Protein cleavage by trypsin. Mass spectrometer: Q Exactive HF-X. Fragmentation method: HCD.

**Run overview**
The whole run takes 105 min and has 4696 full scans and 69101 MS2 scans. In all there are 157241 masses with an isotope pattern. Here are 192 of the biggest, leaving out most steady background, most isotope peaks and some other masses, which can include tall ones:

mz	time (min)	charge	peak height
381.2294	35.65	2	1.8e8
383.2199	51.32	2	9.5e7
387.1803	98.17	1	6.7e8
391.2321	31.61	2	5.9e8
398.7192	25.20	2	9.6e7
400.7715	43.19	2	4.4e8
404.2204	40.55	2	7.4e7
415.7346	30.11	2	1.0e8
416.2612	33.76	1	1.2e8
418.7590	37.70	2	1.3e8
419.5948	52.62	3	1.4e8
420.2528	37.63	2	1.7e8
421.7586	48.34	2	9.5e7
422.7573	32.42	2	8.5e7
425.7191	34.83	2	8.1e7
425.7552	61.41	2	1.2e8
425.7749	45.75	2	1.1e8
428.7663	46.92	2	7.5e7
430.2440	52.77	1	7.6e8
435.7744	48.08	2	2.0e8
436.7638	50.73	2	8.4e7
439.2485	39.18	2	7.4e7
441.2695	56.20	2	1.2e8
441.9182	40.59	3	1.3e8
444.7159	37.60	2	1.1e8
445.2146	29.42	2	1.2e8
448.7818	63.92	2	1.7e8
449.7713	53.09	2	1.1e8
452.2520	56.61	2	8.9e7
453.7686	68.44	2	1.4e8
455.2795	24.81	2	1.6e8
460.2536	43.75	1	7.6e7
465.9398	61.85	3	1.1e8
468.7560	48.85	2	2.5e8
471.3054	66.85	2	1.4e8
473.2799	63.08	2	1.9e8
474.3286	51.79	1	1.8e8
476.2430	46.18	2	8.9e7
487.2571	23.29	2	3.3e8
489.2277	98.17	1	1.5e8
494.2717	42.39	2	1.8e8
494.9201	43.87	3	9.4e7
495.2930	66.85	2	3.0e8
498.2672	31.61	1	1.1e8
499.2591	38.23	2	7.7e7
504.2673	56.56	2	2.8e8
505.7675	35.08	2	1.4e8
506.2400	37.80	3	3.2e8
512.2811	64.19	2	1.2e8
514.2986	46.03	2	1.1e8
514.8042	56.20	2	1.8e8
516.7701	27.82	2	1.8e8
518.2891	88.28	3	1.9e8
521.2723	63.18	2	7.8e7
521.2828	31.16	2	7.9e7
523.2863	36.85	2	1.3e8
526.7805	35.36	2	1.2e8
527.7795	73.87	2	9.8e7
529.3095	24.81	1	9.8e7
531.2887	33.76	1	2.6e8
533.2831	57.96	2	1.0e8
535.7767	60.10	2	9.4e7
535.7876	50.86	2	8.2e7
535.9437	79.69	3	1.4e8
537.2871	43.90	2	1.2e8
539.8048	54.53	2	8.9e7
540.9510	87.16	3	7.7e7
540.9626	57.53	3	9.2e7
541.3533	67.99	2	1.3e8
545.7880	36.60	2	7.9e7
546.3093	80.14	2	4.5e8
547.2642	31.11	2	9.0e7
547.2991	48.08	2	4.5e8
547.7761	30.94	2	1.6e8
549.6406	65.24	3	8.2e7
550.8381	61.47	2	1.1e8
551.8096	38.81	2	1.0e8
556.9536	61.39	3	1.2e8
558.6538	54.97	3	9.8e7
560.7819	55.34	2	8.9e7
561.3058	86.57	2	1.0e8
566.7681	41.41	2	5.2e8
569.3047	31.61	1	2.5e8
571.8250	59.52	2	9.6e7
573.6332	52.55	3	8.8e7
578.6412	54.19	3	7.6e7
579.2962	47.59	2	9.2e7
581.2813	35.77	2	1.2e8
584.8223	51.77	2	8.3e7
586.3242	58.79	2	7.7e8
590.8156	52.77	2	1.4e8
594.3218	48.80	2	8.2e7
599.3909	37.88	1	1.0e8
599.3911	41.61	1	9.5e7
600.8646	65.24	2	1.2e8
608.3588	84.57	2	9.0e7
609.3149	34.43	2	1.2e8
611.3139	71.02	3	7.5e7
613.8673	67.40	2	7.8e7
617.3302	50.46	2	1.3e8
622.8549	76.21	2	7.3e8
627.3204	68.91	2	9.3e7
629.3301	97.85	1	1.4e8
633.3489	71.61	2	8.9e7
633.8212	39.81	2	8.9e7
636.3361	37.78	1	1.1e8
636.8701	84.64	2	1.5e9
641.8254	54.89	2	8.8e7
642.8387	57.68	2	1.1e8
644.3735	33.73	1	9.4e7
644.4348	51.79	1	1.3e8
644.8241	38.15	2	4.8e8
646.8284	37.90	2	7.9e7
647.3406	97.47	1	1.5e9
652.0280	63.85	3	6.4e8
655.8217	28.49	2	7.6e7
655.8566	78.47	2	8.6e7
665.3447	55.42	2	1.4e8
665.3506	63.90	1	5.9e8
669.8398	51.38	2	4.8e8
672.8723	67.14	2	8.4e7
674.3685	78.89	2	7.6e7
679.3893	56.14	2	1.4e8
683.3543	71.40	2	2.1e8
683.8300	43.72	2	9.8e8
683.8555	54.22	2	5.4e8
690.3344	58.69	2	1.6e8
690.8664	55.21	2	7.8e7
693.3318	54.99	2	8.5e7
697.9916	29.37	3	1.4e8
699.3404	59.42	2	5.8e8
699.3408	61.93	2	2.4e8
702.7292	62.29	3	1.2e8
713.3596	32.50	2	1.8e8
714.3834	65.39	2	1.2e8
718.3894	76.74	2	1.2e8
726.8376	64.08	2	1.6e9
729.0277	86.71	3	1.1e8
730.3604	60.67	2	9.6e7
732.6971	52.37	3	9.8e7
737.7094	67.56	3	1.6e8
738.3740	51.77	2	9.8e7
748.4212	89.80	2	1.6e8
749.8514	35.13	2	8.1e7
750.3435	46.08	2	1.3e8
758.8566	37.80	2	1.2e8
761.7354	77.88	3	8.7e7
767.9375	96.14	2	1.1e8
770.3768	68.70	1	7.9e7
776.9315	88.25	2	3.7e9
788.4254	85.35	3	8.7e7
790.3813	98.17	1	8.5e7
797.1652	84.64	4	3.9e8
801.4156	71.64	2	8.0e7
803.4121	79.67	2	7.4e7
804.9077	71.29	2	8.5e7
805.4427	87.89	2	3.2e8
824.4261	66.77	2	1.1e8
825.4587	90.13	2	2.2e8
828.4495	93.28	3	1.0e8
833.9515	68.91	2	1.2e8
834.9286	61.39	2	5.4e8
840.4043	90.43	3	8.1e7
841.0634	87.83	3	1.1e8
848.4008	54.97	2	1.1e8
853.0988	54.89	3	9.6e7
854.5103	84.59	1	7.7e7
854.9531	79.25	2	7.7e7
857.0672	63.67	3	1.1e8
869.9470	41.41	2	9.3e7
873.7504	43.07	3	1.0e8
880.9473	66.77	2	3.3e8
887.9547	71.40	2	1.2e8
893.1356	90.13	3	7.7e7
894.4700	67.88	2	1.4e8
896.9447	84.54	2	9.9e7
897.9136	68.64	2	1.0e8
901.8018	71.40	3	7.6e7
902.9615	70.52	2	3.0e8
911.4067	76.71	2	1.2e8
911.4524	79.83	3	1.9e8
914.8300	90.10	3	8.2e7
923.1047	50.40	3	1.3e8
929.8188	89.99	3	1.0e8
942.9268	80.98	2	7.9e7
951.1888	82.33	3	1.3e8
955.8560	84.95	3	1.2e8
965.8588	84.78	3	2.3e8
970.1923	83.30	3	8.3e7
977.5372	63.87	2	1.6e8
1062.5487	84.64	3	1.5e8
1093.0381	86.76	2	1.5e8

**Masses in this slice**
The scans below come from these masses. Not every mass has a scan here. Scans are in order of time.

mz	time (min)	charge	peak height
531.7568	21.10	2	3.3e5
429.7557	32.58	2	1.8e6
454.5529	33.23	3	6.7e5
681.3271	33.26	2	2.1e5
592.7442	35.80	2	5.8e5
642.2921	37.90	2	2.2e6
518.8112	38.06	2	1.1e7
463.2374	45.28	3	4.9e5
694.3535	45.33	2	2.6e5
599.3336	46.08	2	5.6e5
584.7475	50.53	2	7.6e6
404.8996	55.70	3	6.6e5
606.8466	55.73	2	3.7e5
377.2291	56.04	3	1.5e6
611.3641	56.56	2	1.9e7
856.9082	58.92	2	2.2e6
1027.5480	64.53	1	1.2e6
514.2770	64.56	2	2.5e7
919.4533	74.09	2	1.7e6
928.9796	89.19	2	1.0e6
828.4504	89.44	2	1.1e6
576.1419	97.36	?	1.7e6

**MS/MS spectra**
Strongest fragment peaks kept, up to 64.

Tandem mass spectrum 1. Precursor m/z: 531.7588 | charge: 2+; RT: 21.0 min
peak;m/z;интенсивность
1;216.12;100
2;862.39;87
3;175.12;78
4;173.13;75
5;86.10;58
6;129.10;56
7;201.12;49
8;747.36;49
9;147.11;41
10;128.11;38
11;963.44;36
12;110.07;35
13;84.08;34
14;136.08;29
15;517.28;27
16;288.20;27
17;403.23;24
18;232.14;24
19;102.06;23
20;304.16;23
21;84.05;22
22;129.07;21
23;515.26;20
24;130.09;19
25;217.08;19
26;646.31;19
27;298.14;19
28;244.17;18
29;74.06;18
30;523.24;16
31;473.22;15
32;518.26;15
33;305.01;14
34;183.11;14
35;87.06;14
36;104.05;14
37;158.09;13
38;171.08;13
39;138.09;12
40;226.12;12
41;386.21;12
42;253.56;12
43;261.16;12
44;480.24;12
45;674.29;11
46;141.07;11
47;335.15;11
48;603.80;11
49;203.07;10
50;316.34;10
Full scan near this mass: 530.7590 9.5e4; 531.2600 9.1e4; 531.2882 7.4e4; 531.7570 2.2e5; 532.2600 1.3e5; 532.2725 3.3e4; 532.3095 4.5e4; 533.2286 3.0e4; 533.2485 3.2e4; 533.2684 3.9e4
Top hit: VTDTQDVER
Probability: 99%
Peak identities:
immonium T 74.06
immonium E-H2O 84.05
immonium E 102.06
y1-NH3 158.09
a2 173.13
y1 175.12
b2-H2O 183.11
b2 201.12
internal TD 217.08
b3-H2O 298.14
y2 304.16
y3-NH3 386.21
y3 403.23
y8-H2O++ 473.22
y4 518.26
p-NH3++ 523.24
y5 646.31
y6 747.36
y7 862.39
y8 963.44

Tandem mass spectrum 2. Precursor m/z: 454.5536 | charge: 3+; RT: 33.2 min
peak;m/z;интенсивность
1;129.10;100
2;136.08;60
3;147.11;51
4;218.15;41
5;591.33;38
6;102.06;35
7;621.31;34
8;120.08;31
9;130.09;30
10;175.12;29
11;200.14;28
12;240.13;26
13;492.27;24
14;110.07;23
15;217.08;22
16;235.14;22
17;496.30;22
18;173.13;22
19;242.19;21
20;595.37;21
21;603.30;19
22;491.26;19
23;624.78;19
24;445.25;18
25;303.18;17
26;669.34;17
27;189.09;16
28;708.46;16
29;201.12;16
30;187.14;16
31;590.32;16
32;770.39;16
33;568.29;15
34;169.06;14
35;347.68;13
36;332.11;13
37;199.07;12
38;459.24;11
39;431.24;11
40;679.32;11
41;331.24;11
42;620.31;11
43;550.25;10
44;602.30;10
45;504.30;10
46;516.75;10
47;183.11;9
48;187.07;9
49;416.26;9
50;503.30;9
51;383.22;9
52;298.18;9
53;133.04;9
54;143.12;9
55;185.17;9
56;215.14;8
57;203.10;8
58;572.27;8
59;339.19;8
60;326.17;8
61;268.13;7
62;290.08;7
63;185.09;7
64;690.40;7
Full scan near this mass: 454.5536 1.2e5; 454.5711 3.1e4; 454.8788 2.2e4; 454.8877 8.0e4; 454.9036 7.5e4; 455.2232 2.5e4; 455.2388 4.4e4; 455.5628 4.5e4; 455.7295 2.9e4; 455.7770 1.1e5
Top hit: LSEDFTTHQQR
Probability: 99%
Peak identities:
immonium E 102.06
immonium H 110.07
immonium F 120.08
a2 173.13
y1 175.12
b2-H2O 183.11
b2 201.12
y2 303.18
y5-H2O++ 326.17
internal SED 332.11
y3 431.24
y7++ 459.24
y8++ 516.75
y4 568.29
y9-H2O++ 572.27
y10++ 624.78
y5 669.34
y6 770.39

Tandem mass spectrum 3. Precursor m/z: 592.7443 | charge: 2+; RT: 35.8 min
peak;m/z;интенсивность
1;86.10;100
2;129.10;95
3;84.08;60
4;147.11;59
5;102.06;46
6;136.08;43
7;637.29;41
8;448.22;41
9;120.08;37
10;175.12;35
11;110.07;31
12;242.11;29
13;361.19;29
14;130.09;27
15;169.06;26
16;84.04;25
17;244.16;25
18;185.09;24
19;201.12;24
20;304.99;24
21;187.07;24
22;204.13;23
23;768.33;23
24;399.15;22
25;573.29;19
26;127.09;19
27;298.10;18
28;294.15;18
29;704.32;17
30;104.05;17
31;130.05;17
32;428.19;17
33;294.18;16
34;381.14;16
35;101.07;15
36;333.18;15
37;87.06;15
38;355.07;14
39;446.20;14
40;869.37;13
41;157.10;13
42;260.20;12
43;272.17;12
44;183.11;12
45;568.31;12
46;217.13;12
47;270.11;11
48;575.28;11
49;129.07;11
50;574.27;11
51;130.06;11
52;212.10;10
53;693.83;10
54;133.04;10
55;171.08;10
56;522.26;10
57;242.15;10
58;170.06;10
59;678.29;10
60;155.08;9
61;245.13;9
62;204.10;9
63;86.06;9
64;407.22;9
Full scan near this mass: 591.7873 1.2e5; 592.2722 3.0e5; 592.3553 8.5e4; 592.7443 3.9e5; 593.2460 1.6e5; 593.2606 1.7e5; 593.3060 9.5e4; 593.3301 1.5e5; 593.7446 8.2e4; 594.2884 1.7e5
Top hit: EGETMDDLM(+15.99)K
Probability: 99%
Peak identities:
immonium E-H2O 84.04
immonium K-NH3 84.08
immonium L/I 86.10
a1 102.06
immonium M 104.05
y1-H2O 129.10
y1-NH3 130.09
y1 147.11
b2-H2O 169.06
b2 187.07
y2 294.15
b3-H2O 298.10
b4-H2O 399.15
y3 407.22
y4 522.26
y5-CH4SO 573.29
y5 637.29
y6-CH4SO 704.32
y6 768.33
y7 869.37

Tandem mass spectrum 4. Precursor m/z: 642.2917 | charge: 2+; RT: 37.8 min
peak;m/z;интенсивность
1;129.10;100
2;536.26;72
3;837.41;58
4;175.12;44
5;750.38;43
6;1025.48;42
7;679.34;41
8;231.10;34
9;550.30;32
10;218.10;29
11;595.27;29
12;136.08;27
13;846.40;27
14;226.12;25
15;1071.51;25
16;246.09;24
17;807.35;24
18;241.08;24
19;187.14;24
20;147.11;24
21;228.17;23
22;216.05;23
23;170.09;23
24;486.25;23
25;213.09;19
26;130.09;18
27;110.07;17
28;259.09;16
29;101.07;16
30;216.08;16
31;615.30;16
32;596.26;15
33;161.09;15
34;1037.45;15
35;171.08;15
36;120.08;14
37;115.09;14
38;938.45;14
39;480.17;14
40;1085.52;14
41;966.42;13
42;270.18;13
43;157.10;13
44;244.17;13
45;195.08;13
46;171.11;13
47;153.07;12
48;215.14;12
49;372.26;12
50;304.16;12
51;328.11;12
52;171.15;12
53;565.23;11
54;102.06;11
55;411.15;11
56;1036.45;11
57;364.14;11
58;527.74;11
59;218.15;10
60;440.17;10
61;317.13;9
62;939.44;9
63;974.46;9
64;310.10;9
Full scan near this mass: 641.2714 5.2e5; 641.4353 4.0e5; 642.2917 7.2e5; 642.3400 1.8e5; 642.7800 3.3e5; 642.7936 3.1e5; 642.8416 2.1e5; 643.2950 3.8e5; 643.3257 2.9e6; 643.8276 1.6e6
Top hit: unassigned

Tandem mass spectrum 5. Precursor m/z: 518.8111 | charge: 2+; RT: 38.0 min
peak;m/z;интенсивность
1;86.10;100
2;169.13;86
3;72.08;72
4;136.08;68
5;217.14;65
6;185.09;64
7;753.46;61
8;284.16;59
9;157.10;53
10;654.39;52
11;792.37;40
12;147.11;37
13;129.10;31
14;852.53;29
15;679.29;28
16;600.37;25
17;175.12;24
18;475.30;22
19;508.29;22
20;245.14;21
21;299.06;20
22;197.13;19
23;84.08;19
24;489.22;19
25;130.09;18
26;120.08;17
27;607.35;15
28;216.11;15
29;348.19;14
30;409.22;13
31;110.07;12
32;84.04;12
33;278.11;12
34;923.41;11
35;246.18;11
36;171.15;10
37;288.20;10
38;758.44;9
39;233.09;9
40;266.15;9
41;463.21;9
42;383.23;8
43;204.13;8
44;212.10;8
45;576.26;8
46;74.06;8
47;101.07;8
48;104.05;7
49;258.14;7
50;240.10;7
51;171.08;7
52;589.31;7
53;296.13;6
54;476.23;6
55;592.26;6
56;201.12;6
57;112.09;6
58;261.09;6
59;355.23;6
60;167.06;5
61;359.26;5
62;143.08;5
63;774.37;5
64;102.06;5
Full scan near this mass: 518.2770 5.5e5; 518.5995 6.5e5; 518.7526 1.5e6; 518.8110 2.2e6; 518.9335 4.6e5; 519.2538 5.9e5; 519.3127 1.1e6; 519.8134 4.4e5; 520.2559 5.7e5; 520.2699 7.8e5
Top hit: SPVVGTHLVK
Probability: 99%
Peak identities:
immonium V 72.08
immonium T 74.06
immonium K-NH3 84.08
immonium L/I 86.10
immonium H 110.07
y1-H2O 129.10
y1-NH3 130.09
y1 147.11
a2 157.10
internal PV-CO 169.13
b2 185.09
internal PV 197.13
y2 246.18
internal VGT 258.14
b3-H2O 266.15
b3 284.16
internal GTH 296.13
a4 355.23
y3 359.26
b4 383.23
internal GTHL 409.22
y9++ 475.30
y6 654.39
y7 753.46
y8 852.53

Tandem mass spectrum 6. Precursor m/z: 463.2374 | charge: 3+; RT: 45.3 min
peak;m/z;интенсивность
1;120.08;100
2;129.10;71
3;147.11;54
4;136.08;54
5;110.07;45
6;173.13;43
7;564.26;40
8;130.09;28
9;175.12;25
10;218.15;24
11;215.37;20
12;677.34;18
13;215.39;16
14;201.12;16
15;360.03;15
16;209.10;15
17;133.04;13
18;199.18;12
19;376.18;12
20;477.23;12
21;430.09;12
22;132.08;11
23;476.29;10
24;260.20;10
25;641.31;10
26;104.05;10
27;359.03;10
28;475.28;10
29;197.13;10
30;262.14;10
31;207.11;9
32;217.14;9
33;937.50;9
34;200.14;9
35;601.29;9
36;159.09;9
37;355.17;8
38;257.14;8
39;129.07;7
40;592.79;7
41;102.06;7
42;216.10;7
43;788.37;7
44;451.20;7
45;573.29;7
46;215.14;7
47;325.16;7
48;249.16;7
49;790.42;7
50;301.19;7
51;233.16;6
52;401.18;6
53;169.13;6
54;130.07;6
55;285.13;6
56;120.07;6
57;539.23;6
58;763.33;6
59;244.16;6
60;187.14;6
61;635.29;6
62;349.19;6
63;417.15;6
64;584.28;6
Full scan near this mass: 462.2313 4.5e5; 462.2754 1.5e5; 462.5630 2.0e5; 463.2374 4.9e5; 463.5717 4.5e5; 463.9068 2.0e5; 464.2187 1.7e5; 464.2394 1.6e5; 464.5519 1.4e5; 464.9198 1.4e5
Top hit: NQAHFLLSTNDK
Probability: 99%
Peak identities:
immonium H 110.07
immonium F 120.08
y1-H2O 129.10
y1-NH3 130.09
y1 147.11
y2 262.14
y3 376.18
b4 451.20
y4 477.23
y5 564.26
y6 677.34
y7 790.42
y8 937.50

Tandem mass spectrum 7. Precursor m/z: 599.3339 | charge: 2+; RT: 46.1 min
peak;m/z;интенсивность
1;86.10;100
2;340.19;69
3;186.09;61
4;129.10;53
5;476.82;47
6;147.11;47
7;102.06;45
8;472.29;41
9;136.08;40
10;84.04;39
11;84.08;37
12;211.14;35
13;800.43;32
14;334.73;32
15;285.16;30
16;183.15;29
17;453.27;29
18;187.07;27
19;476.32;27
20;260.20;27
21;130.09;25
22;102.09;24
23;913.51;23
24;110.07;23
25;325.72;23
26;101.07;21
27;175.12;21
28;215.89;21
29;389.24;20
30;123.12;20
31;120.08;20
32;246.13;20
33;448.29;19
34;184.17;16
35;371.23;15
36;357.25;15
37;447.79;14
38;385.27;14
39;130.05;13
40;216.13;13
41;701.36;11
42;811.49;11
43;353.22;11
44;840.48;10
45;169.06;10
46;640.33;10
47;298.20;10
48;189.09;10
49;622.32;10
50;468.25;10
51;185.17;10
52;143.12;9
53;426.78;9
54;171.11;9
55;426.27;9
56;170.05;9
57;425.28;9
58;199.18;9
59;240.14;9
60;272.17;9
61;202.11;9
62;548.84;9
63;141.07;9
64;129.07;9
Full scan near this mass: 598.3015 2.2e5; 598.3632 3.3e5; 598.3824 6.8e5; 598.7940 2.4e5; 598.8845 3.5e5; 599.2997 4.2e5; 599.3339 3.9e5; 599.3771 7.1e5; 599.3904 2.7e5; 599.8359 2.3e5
Top hit: ANVIVNDPVTR
Probability: 99%
Peak identities:
immonium L/I 86.10
b2-NH3 169.06
y1 175.12
b2 186.09
b3 285.16
internal NVIV 426.27
y4 472.29
y6 701.36
y7 800.43
y8 913.51

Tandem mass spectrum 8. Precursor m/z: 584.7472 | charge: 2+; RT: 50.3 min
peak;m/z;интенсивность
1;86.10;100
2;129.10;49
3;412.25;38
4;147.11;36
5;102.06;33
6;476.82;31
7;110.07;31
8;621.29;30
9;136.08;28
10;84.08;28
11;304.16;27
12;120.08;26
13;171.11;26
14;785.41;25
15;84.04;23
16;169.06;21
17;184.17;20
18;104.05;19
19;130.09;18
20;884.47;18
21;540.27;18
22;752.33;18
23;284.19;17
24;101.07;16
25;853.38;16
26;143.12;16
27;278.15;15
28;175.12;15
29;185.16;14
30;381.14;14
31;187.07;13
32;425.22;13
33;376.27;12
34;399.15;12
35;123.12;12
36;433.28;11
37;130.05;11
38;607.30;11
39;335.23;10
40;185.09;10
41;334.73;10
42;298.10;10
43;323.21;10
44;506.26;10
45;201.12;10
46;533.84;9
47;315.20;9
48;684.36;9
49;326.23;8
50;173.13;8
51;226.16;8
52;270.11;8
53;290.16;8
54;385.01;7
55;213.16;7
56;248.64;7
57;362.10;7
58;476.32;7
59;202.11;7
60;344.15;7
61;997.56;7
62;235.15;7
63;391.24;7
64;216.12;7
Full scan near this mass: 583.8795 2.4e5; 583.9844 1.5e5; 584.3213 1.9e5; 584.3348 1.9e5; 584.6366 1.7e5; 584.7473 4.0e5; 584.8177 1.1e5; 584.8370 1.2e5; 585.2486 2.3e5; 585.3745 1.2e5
Compared with scan 3, the neutral mass is about 15.99 Da lighter. Recurring here: scan 3's b2 and y1. Shifted by that mass: scan 3's y2 to 278.15, y3 to 391.24, y4 to 506.26, y5 to 621.29, y6 to 752.33.
Top hit: EGETMDDLMK
Probability: 99%
Peak identities:
immonium E-H2O 84.04
immonium K-NH3 84.08
immonium L/I 86.10
a1 102.06
immonium M 104.05
y1-H2O 129.10
y1-NH3 130.09
y1 147.11
b2-H2O 169.06
b2 187.07
y2 278.15
b3-H2O 298.10
internal DDL 344.15
internal MDD 362.10
y3 391.24
b4-H2O 399.15
y4 506.26
y5 621.29
y6 752.33
y7 853.38

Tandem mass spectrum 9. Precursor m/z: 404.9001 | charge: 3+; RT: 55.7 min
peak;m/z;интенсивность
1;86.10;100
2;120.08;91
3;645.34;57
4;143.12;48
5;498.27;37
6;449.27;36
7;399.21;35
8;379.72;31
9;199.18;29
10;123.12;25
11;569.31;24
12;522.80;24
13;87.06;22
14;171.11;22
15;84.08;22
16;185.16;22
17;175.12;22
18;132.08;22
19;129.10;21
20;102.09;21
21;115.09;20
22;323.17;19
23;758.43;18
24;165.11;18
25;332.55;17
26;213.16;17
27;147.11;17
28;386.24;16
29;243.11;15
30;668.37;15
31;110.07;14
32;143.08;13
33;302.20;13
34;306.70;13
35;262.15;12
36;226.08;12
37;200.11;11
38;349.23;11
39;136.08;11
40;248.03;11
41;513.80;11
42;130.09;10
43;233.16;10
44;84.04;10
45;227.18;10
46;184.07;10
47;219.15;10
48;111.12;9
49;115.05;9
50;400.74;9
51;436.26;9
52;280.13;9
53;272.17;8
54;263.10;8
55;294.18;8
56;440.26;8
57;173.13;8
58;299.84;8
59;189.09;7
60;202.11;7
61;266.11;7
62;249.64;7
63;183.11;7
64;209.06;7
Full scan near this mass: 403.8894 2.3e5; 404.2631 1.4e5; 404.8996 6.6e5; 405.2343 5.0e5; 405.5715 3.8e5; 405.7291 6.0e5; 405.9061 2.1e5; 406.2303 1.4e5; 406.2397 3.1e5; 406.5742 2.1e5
Top hit: NQVLIFVHSR
Probability: 99%
Peak identities:
immonium Q-NH3 84.04
immonium L/I 86.10
a1 87.06
immonium H 110.07
immonium F 120.08
y1 175.12
internal VL-CO 185.16
internal LI-CO 199.18
y3++ 200.11
internal VL 213.16
b2-NH3 226.08
internal LI 227.18
b2 243.11
y4++ 249.64
y2 262.15
y5++ 323.17
y6++ 379.72
y3 399.21
y7++ 436.26
y4 498.27
y5 645.34
y6 758.43

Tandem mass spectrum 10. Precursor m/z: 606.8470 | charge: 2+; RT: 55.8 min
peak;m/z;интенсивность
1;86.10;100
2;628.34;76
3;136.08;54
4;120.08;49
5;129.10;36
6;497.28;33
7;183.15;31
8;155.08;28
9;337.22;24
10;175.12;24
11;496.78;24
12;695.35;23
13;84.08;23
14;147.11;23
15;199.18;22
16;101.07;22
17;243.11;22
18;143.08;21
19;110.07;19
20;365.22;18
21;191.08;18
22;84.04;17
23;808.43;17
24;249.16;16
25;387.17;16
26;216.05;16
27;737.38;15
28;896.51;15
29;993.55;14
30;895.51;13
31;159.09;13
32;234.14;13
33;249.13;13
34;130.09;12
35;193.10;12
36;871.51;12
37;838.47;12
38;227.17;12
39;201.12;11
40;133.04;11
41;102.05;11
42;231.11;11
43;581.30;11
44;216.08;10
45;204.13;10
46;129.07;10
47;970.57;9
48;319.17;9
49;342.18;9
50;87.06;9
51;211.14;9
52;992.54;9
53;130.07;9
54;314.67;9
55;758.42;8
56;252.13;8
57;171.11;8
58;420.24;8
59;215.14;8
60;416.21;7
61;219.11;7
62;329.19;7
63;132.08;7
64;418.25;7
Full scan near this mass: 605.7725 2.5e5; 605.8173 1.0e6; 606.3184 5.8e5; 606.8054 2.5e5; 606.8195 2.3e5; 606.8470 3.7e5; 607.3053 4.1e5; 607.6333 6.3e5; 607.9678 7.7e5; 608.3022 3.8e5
Same neutral mass as scan 9, in a different charge state and at about the same time. Shared peaks include that scan's b2, y1 and y6.
Top hit: NQVLIFVHSR
Probability: 90%
Peak identities:
immonium Q-NH3 84.04
immonium L/I 86.10
a1 87.06
immonium Q 101.07
immonium H 110.07
immonium F 120.08
y1 175.12
b2 243.11
b3 342.18
internal IFVH 497.28
y6 758.42
y7 871.51
y8 970.57

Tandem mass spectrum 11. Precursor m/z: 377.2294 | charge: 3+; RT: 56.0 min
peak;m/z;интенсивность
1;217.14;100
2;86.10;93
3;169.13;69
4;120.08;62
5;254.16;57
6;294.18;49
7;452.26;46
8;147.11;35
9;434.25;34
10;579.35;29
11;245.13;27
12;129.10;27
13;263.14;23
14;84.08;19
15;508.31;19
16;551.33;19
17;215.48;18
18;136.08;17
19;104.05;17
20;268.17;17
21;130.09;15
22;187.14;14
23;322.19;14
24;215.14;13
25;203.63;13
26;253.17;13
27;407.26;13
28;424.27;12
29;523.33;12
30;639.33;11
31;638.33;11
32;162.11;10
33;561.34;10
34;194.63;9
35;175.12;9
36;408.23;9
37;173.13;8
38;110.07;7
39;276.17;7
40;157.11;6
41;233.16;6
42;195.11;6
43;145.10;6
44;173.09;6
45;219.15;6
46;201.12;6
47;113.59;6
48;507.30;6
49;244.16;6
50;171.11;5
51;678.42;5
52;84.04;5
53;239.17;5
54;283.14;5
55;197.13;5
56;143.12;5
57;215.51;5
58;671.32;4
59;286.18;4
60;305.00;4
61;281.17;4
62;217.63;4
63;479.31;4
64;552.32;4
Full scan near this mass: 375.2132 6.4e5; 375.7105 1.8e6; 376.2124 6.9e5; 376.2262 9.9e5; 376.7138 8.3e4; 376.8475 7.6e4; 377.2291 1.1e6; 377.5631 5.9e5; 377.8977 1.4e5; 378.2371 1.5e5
Top hit: RPPTVATLFK
Probability: 99%
Peak identities:
immonium K-NH3 84.08
immonium L/I 86.10
immonium F 120.08
y1-H2O 129.10
y1-NH3 130.09
internal VA-CO 143.12
internal AT-CO 145.10
y1 147.11
internal VA 171.11
internal AT 173.09
internal TV-CO 173.13
internal TL-CO 187.14
internal PP 195.11
internal TL-H2O 197.13
internal TV 201.12
internal TL 215.14
b4-H2O++ 217.63
b2 254.16
internal ATL-H2O 268.17
b5++ 276.17
y5-H2O++ 281.17
internal ATL 286.18
y2 294.18
y3 407.26
a4 424.27
b4-H2O 434.25
b4 452.26
y4 508.31
a5 523.33
b5 551.33
y5-H2O 561.34
y5 579.35
y6 678.42

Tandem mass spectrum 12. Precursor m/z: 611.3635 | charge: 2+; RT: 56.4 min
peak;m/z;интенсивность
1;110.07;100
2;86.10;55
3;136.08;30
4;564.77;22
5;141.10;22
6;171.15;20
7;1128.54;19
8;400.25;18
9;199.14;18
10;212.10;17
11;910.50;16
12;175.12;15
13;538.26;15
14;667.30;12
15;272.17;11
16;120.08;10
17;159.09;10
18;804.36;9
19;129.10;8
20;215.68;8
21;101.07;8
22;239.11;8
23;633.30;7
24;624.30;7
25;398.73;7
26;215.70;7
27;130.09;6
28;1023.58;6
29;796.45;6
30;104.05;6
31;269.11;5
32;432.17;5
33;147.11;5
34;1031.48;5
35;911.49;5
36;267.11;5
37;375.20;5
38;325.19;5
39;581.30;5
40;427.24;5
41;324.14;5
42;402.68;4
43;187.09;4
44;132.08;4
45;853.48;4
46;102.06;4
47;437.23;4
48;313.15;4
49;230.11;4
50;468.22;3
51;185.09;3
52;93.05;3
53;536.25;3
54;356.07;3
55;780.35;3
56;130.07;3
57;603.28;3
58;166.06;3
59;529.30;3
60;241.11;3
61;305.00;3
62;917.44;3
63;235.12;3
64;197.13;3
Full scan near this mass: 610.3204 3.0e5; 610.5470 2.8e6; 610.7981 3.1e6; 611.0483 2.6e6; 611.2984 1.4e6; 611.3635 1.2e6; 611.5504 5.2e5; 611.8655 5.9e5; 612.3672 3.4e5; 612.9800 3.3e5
Top hit: VVIGGPGLEPGVK
Probability: 99%
Peak identities:
immonium L/I 86.10
immonium E 102.06
y1-H2O 129.10
y1-NH3 130.09
y1 147.11
a2 171.15
b2 199.14
internal GGP 212.10
internal IGGP 325.19
y8++ 398.73
y4 400.25
y9++ 427.24
y5 529.30
y8 796.45
y9 853.48
y10 910.50
y11 1023.58

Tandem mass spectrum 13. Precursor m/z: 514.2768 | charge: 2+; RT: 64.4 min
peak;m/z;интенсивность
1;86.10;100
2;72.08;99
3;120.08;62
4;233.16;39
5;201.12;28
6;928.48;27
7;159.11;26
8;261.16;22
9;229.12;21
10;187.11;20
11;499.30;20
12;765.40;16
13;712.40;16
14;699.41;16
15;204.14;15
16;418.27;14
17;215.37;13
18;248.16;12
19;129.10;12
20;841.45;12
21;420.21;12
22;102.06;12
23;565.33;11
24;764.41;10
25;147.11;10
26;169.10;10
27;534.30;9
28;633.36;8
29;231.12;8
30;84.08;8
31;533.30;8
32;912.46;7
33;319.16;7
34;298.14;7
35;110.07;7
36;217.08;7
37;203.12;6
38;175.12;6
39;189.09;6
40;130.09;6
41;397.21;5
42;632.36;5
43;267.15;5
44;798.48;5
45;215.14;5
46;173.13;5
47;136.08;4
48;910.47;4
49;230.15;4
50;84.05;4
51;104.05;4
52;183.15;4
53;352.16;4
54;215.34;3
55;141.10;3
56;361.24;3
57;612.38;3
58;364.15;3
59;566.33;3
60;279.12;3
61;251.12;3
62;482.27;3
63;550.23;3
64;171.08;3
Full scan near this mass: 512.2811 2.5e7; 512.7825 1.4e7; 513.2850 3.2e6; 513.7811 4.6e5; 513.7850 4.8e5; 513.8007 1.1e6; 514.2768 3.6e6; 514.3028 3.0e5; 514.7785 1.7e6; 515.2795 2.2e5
Top hit: VSEFFGLTK
Probability: 99%
Peak identities:
immonium V 72.08
immonium E-H2O 84.05
immonium K-NH3 84.08
immonium L/I 86.10
immonium E 102.06
immonium F 120.08
y1-H2O 129.10
y1-NH3 130.09
y1 147.11
a2 159.11
b2-H2O 169.10
b2 187.11
internal SE-CO 189.09
y4-NH3++ 201.12
internal LT 215.14
internal SE 217.08
y2-H2O 230.15
y2 248.16
b3-H2O 298.14
y3 361.24
internal SEF 364.15
y4 418.27
y5 565.33
y6 712.40
y7 841.45
y8-H2O 910.47
y8 928.48

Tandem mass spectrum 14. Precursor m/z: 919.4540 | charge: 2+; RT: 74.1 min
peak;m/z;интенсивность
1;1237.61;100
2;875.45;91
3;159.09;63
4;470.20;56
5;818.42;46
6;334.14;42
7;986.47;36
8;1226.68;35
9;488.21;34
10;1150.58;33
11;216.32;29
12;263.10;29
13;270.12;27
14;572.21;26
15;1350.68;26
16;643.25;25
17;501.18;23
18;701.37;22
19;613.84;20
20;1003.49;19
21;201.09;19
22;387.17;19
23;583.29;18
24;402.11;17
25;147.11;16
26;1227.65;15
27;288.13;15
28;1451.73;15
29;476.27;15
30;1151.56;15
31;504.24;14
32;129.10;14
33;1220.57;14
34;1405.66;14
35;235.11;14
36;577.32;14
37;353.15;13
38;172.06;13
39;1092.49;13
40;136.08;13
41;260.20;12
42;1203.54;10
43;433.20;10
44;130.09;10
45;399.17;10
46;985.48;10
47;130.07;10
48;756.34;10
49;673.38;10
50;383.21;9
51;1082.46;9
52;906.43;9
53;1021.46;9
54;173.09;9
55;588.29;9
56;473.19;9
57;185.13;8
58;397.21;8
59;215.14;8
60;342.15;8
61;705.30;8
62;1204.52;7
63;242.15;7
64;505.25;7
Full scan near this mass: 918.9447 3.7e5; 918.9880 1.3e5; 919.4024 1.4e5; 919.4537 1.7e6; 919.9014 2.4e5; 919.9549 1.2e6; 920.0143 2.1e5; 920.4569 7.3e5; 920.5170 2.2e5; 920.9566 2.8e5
Top hit: AEWTISFQGPGSTSELK
Probability: 99%
Peak identities:
y1-H2O 129.10
y1-NH3 130.09
y1 147.11
immonium W 159.09
a2 173.09
b2 201.09
internal TI 215.14
internal SF 235.11
y2 260.20
internal WT-H2O 270.12
internal WT 288.13
b3 387.17
b4-H2O 470.20
y4 476.27
b4 488.21
y5 577.32
b5-H2O 583.29
y8 818.42
y9 875.45
y10-H2O 985.48
y10-NH3 986.47
y10 1003.49
y11 1150.58
y12-NH3 1220.57
y12 1237.61
y13 1350.68
y14 1451.73

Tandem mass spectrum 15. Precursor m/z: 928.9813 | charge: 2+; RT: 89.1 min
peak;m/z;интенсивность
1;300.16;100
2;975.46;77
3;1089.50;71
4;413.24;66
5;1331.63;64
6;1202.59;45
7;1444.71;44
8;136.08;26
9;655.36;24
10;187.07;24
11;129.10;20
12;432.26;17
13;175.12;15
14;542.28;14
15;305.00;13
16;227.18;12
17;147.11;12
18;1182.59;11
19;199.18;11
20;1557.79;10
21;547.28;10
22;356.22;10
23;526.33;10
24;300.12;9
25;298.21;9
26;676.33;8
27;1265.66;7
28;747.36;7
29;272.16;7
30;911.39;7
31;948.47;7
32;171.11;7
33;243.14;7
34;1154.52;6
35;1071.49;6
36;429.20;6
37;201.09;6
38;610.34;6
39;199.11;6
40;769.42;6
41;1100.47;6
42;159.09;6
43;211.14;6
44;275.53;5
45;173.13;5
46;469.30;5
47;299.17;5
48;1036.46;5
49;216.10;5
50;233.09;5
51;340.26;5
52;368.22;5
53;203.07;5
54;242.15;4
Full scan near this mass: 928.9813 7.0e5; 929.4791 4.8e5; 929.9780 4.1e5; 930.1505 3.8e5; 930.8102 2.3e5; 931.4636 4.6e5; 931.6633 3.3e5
Top hit: DALLIEINPMAEDSLGR
Probability: 90%
Peak identities:
internal LG 171.11
y1 175.12
b2 187.07
internal LL-CO 199.18
internal AE 201.09
internal LL 227.18
internal IE 243.14
a3 272.16
internal ALL 298.21
b3 300.16
internal LLI 340.26
internal LIE 356.22
b4 413.24
y4 432.26
b5 526.33
y5 547.28
b6 655.36
y6 676.33
y7 747.36
y9 975.46
y10-H2O 1071.49
y10 1089.50
y11 1202.59
y12 1331.63
y13 1444.71
y14 1557.79

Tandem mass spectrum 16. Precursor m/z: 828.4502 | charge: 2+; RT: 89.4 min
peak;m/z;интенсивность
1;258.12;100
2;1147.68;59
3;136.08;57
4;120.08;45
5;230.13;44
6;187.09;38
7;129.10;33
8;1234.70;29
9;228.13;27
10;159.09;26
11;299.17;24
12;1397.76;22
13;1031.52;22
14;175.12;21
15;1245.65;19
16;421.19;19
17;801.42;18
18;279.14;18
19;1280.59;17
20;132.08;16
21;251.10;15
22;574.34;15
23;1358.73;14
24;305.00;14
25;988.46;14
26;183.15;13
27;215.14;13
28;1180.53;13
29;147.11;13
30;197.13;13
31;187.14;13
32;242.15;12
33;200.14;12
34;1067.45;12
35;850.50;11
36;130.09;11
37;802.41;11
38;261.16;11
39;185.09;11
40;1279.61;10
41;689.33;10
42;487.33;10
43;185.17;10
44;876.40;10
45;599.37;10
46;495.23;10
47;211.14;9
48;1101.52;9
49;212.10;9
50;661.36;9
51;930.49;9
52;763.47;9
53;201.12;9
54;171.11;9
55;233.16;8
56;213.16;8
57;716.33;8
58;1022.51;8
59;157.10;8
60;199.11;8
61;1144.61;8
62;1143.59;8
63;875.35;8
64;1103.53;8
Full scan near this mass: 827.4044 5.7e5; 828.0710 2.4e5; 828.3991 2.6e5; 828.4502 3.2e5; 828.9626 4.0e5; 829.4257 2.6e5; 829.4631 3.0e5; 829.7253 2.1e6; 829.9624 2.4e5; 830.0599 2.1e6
Top hit: AWYSPSLSYLQLVK with an M+1 precursor
Probability: 99%
Peak identities:
y1-H2O 129.10
y1-NH3 130.09
immonium Y 136.08
y1 147.11
immonium W 159.09
a2 230.13
b2 258.12
b3 421.19
y4 487.33
y10++ 574.34
internal PSLSYL 661.36
y6 763.47
y7 850.50
y10 1147.68
y11 1234.70
b11-NH3 1279.61
y12 1397.76

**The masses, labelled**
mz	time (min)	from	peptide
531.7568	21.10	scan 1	VTDTQDVER
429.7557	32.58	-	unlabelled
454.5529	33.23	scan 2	LSEDFTTHQQR
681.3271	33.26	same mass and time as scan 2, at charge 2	LSEDFTTHQQR
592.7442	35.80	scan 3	EGETMDDLM(+15.99)K
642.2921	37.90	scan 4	unlabelled
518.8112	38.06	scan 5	SPVVGTHLVK
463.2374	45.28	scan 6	NQAHFLLSTNDK
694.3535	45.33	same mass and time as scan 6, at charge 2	NQAHFLLSTNDK
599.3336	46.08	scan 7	ANVIVNDPVTR
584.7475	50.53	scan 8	EGETMDDLMK
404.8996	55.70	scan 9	NQVLIFVHSR
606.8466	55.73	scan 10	NQVLIFVHSR
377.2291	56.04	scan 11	RPPTVATLFK
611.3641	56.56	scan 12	VVIGGPGLEPGVK
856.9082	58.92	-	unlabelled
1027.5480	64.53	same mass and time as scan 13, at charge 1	VSEFFGLTK
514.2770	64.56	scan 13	VSEFFGLTK
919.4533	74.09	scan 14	AEWTISFQGPGSTSELK
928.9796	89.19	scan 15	DALLIEINPMAEDSLGR
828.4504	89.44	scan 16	AWYSPSLSYLQLVK with an M+1 precursor
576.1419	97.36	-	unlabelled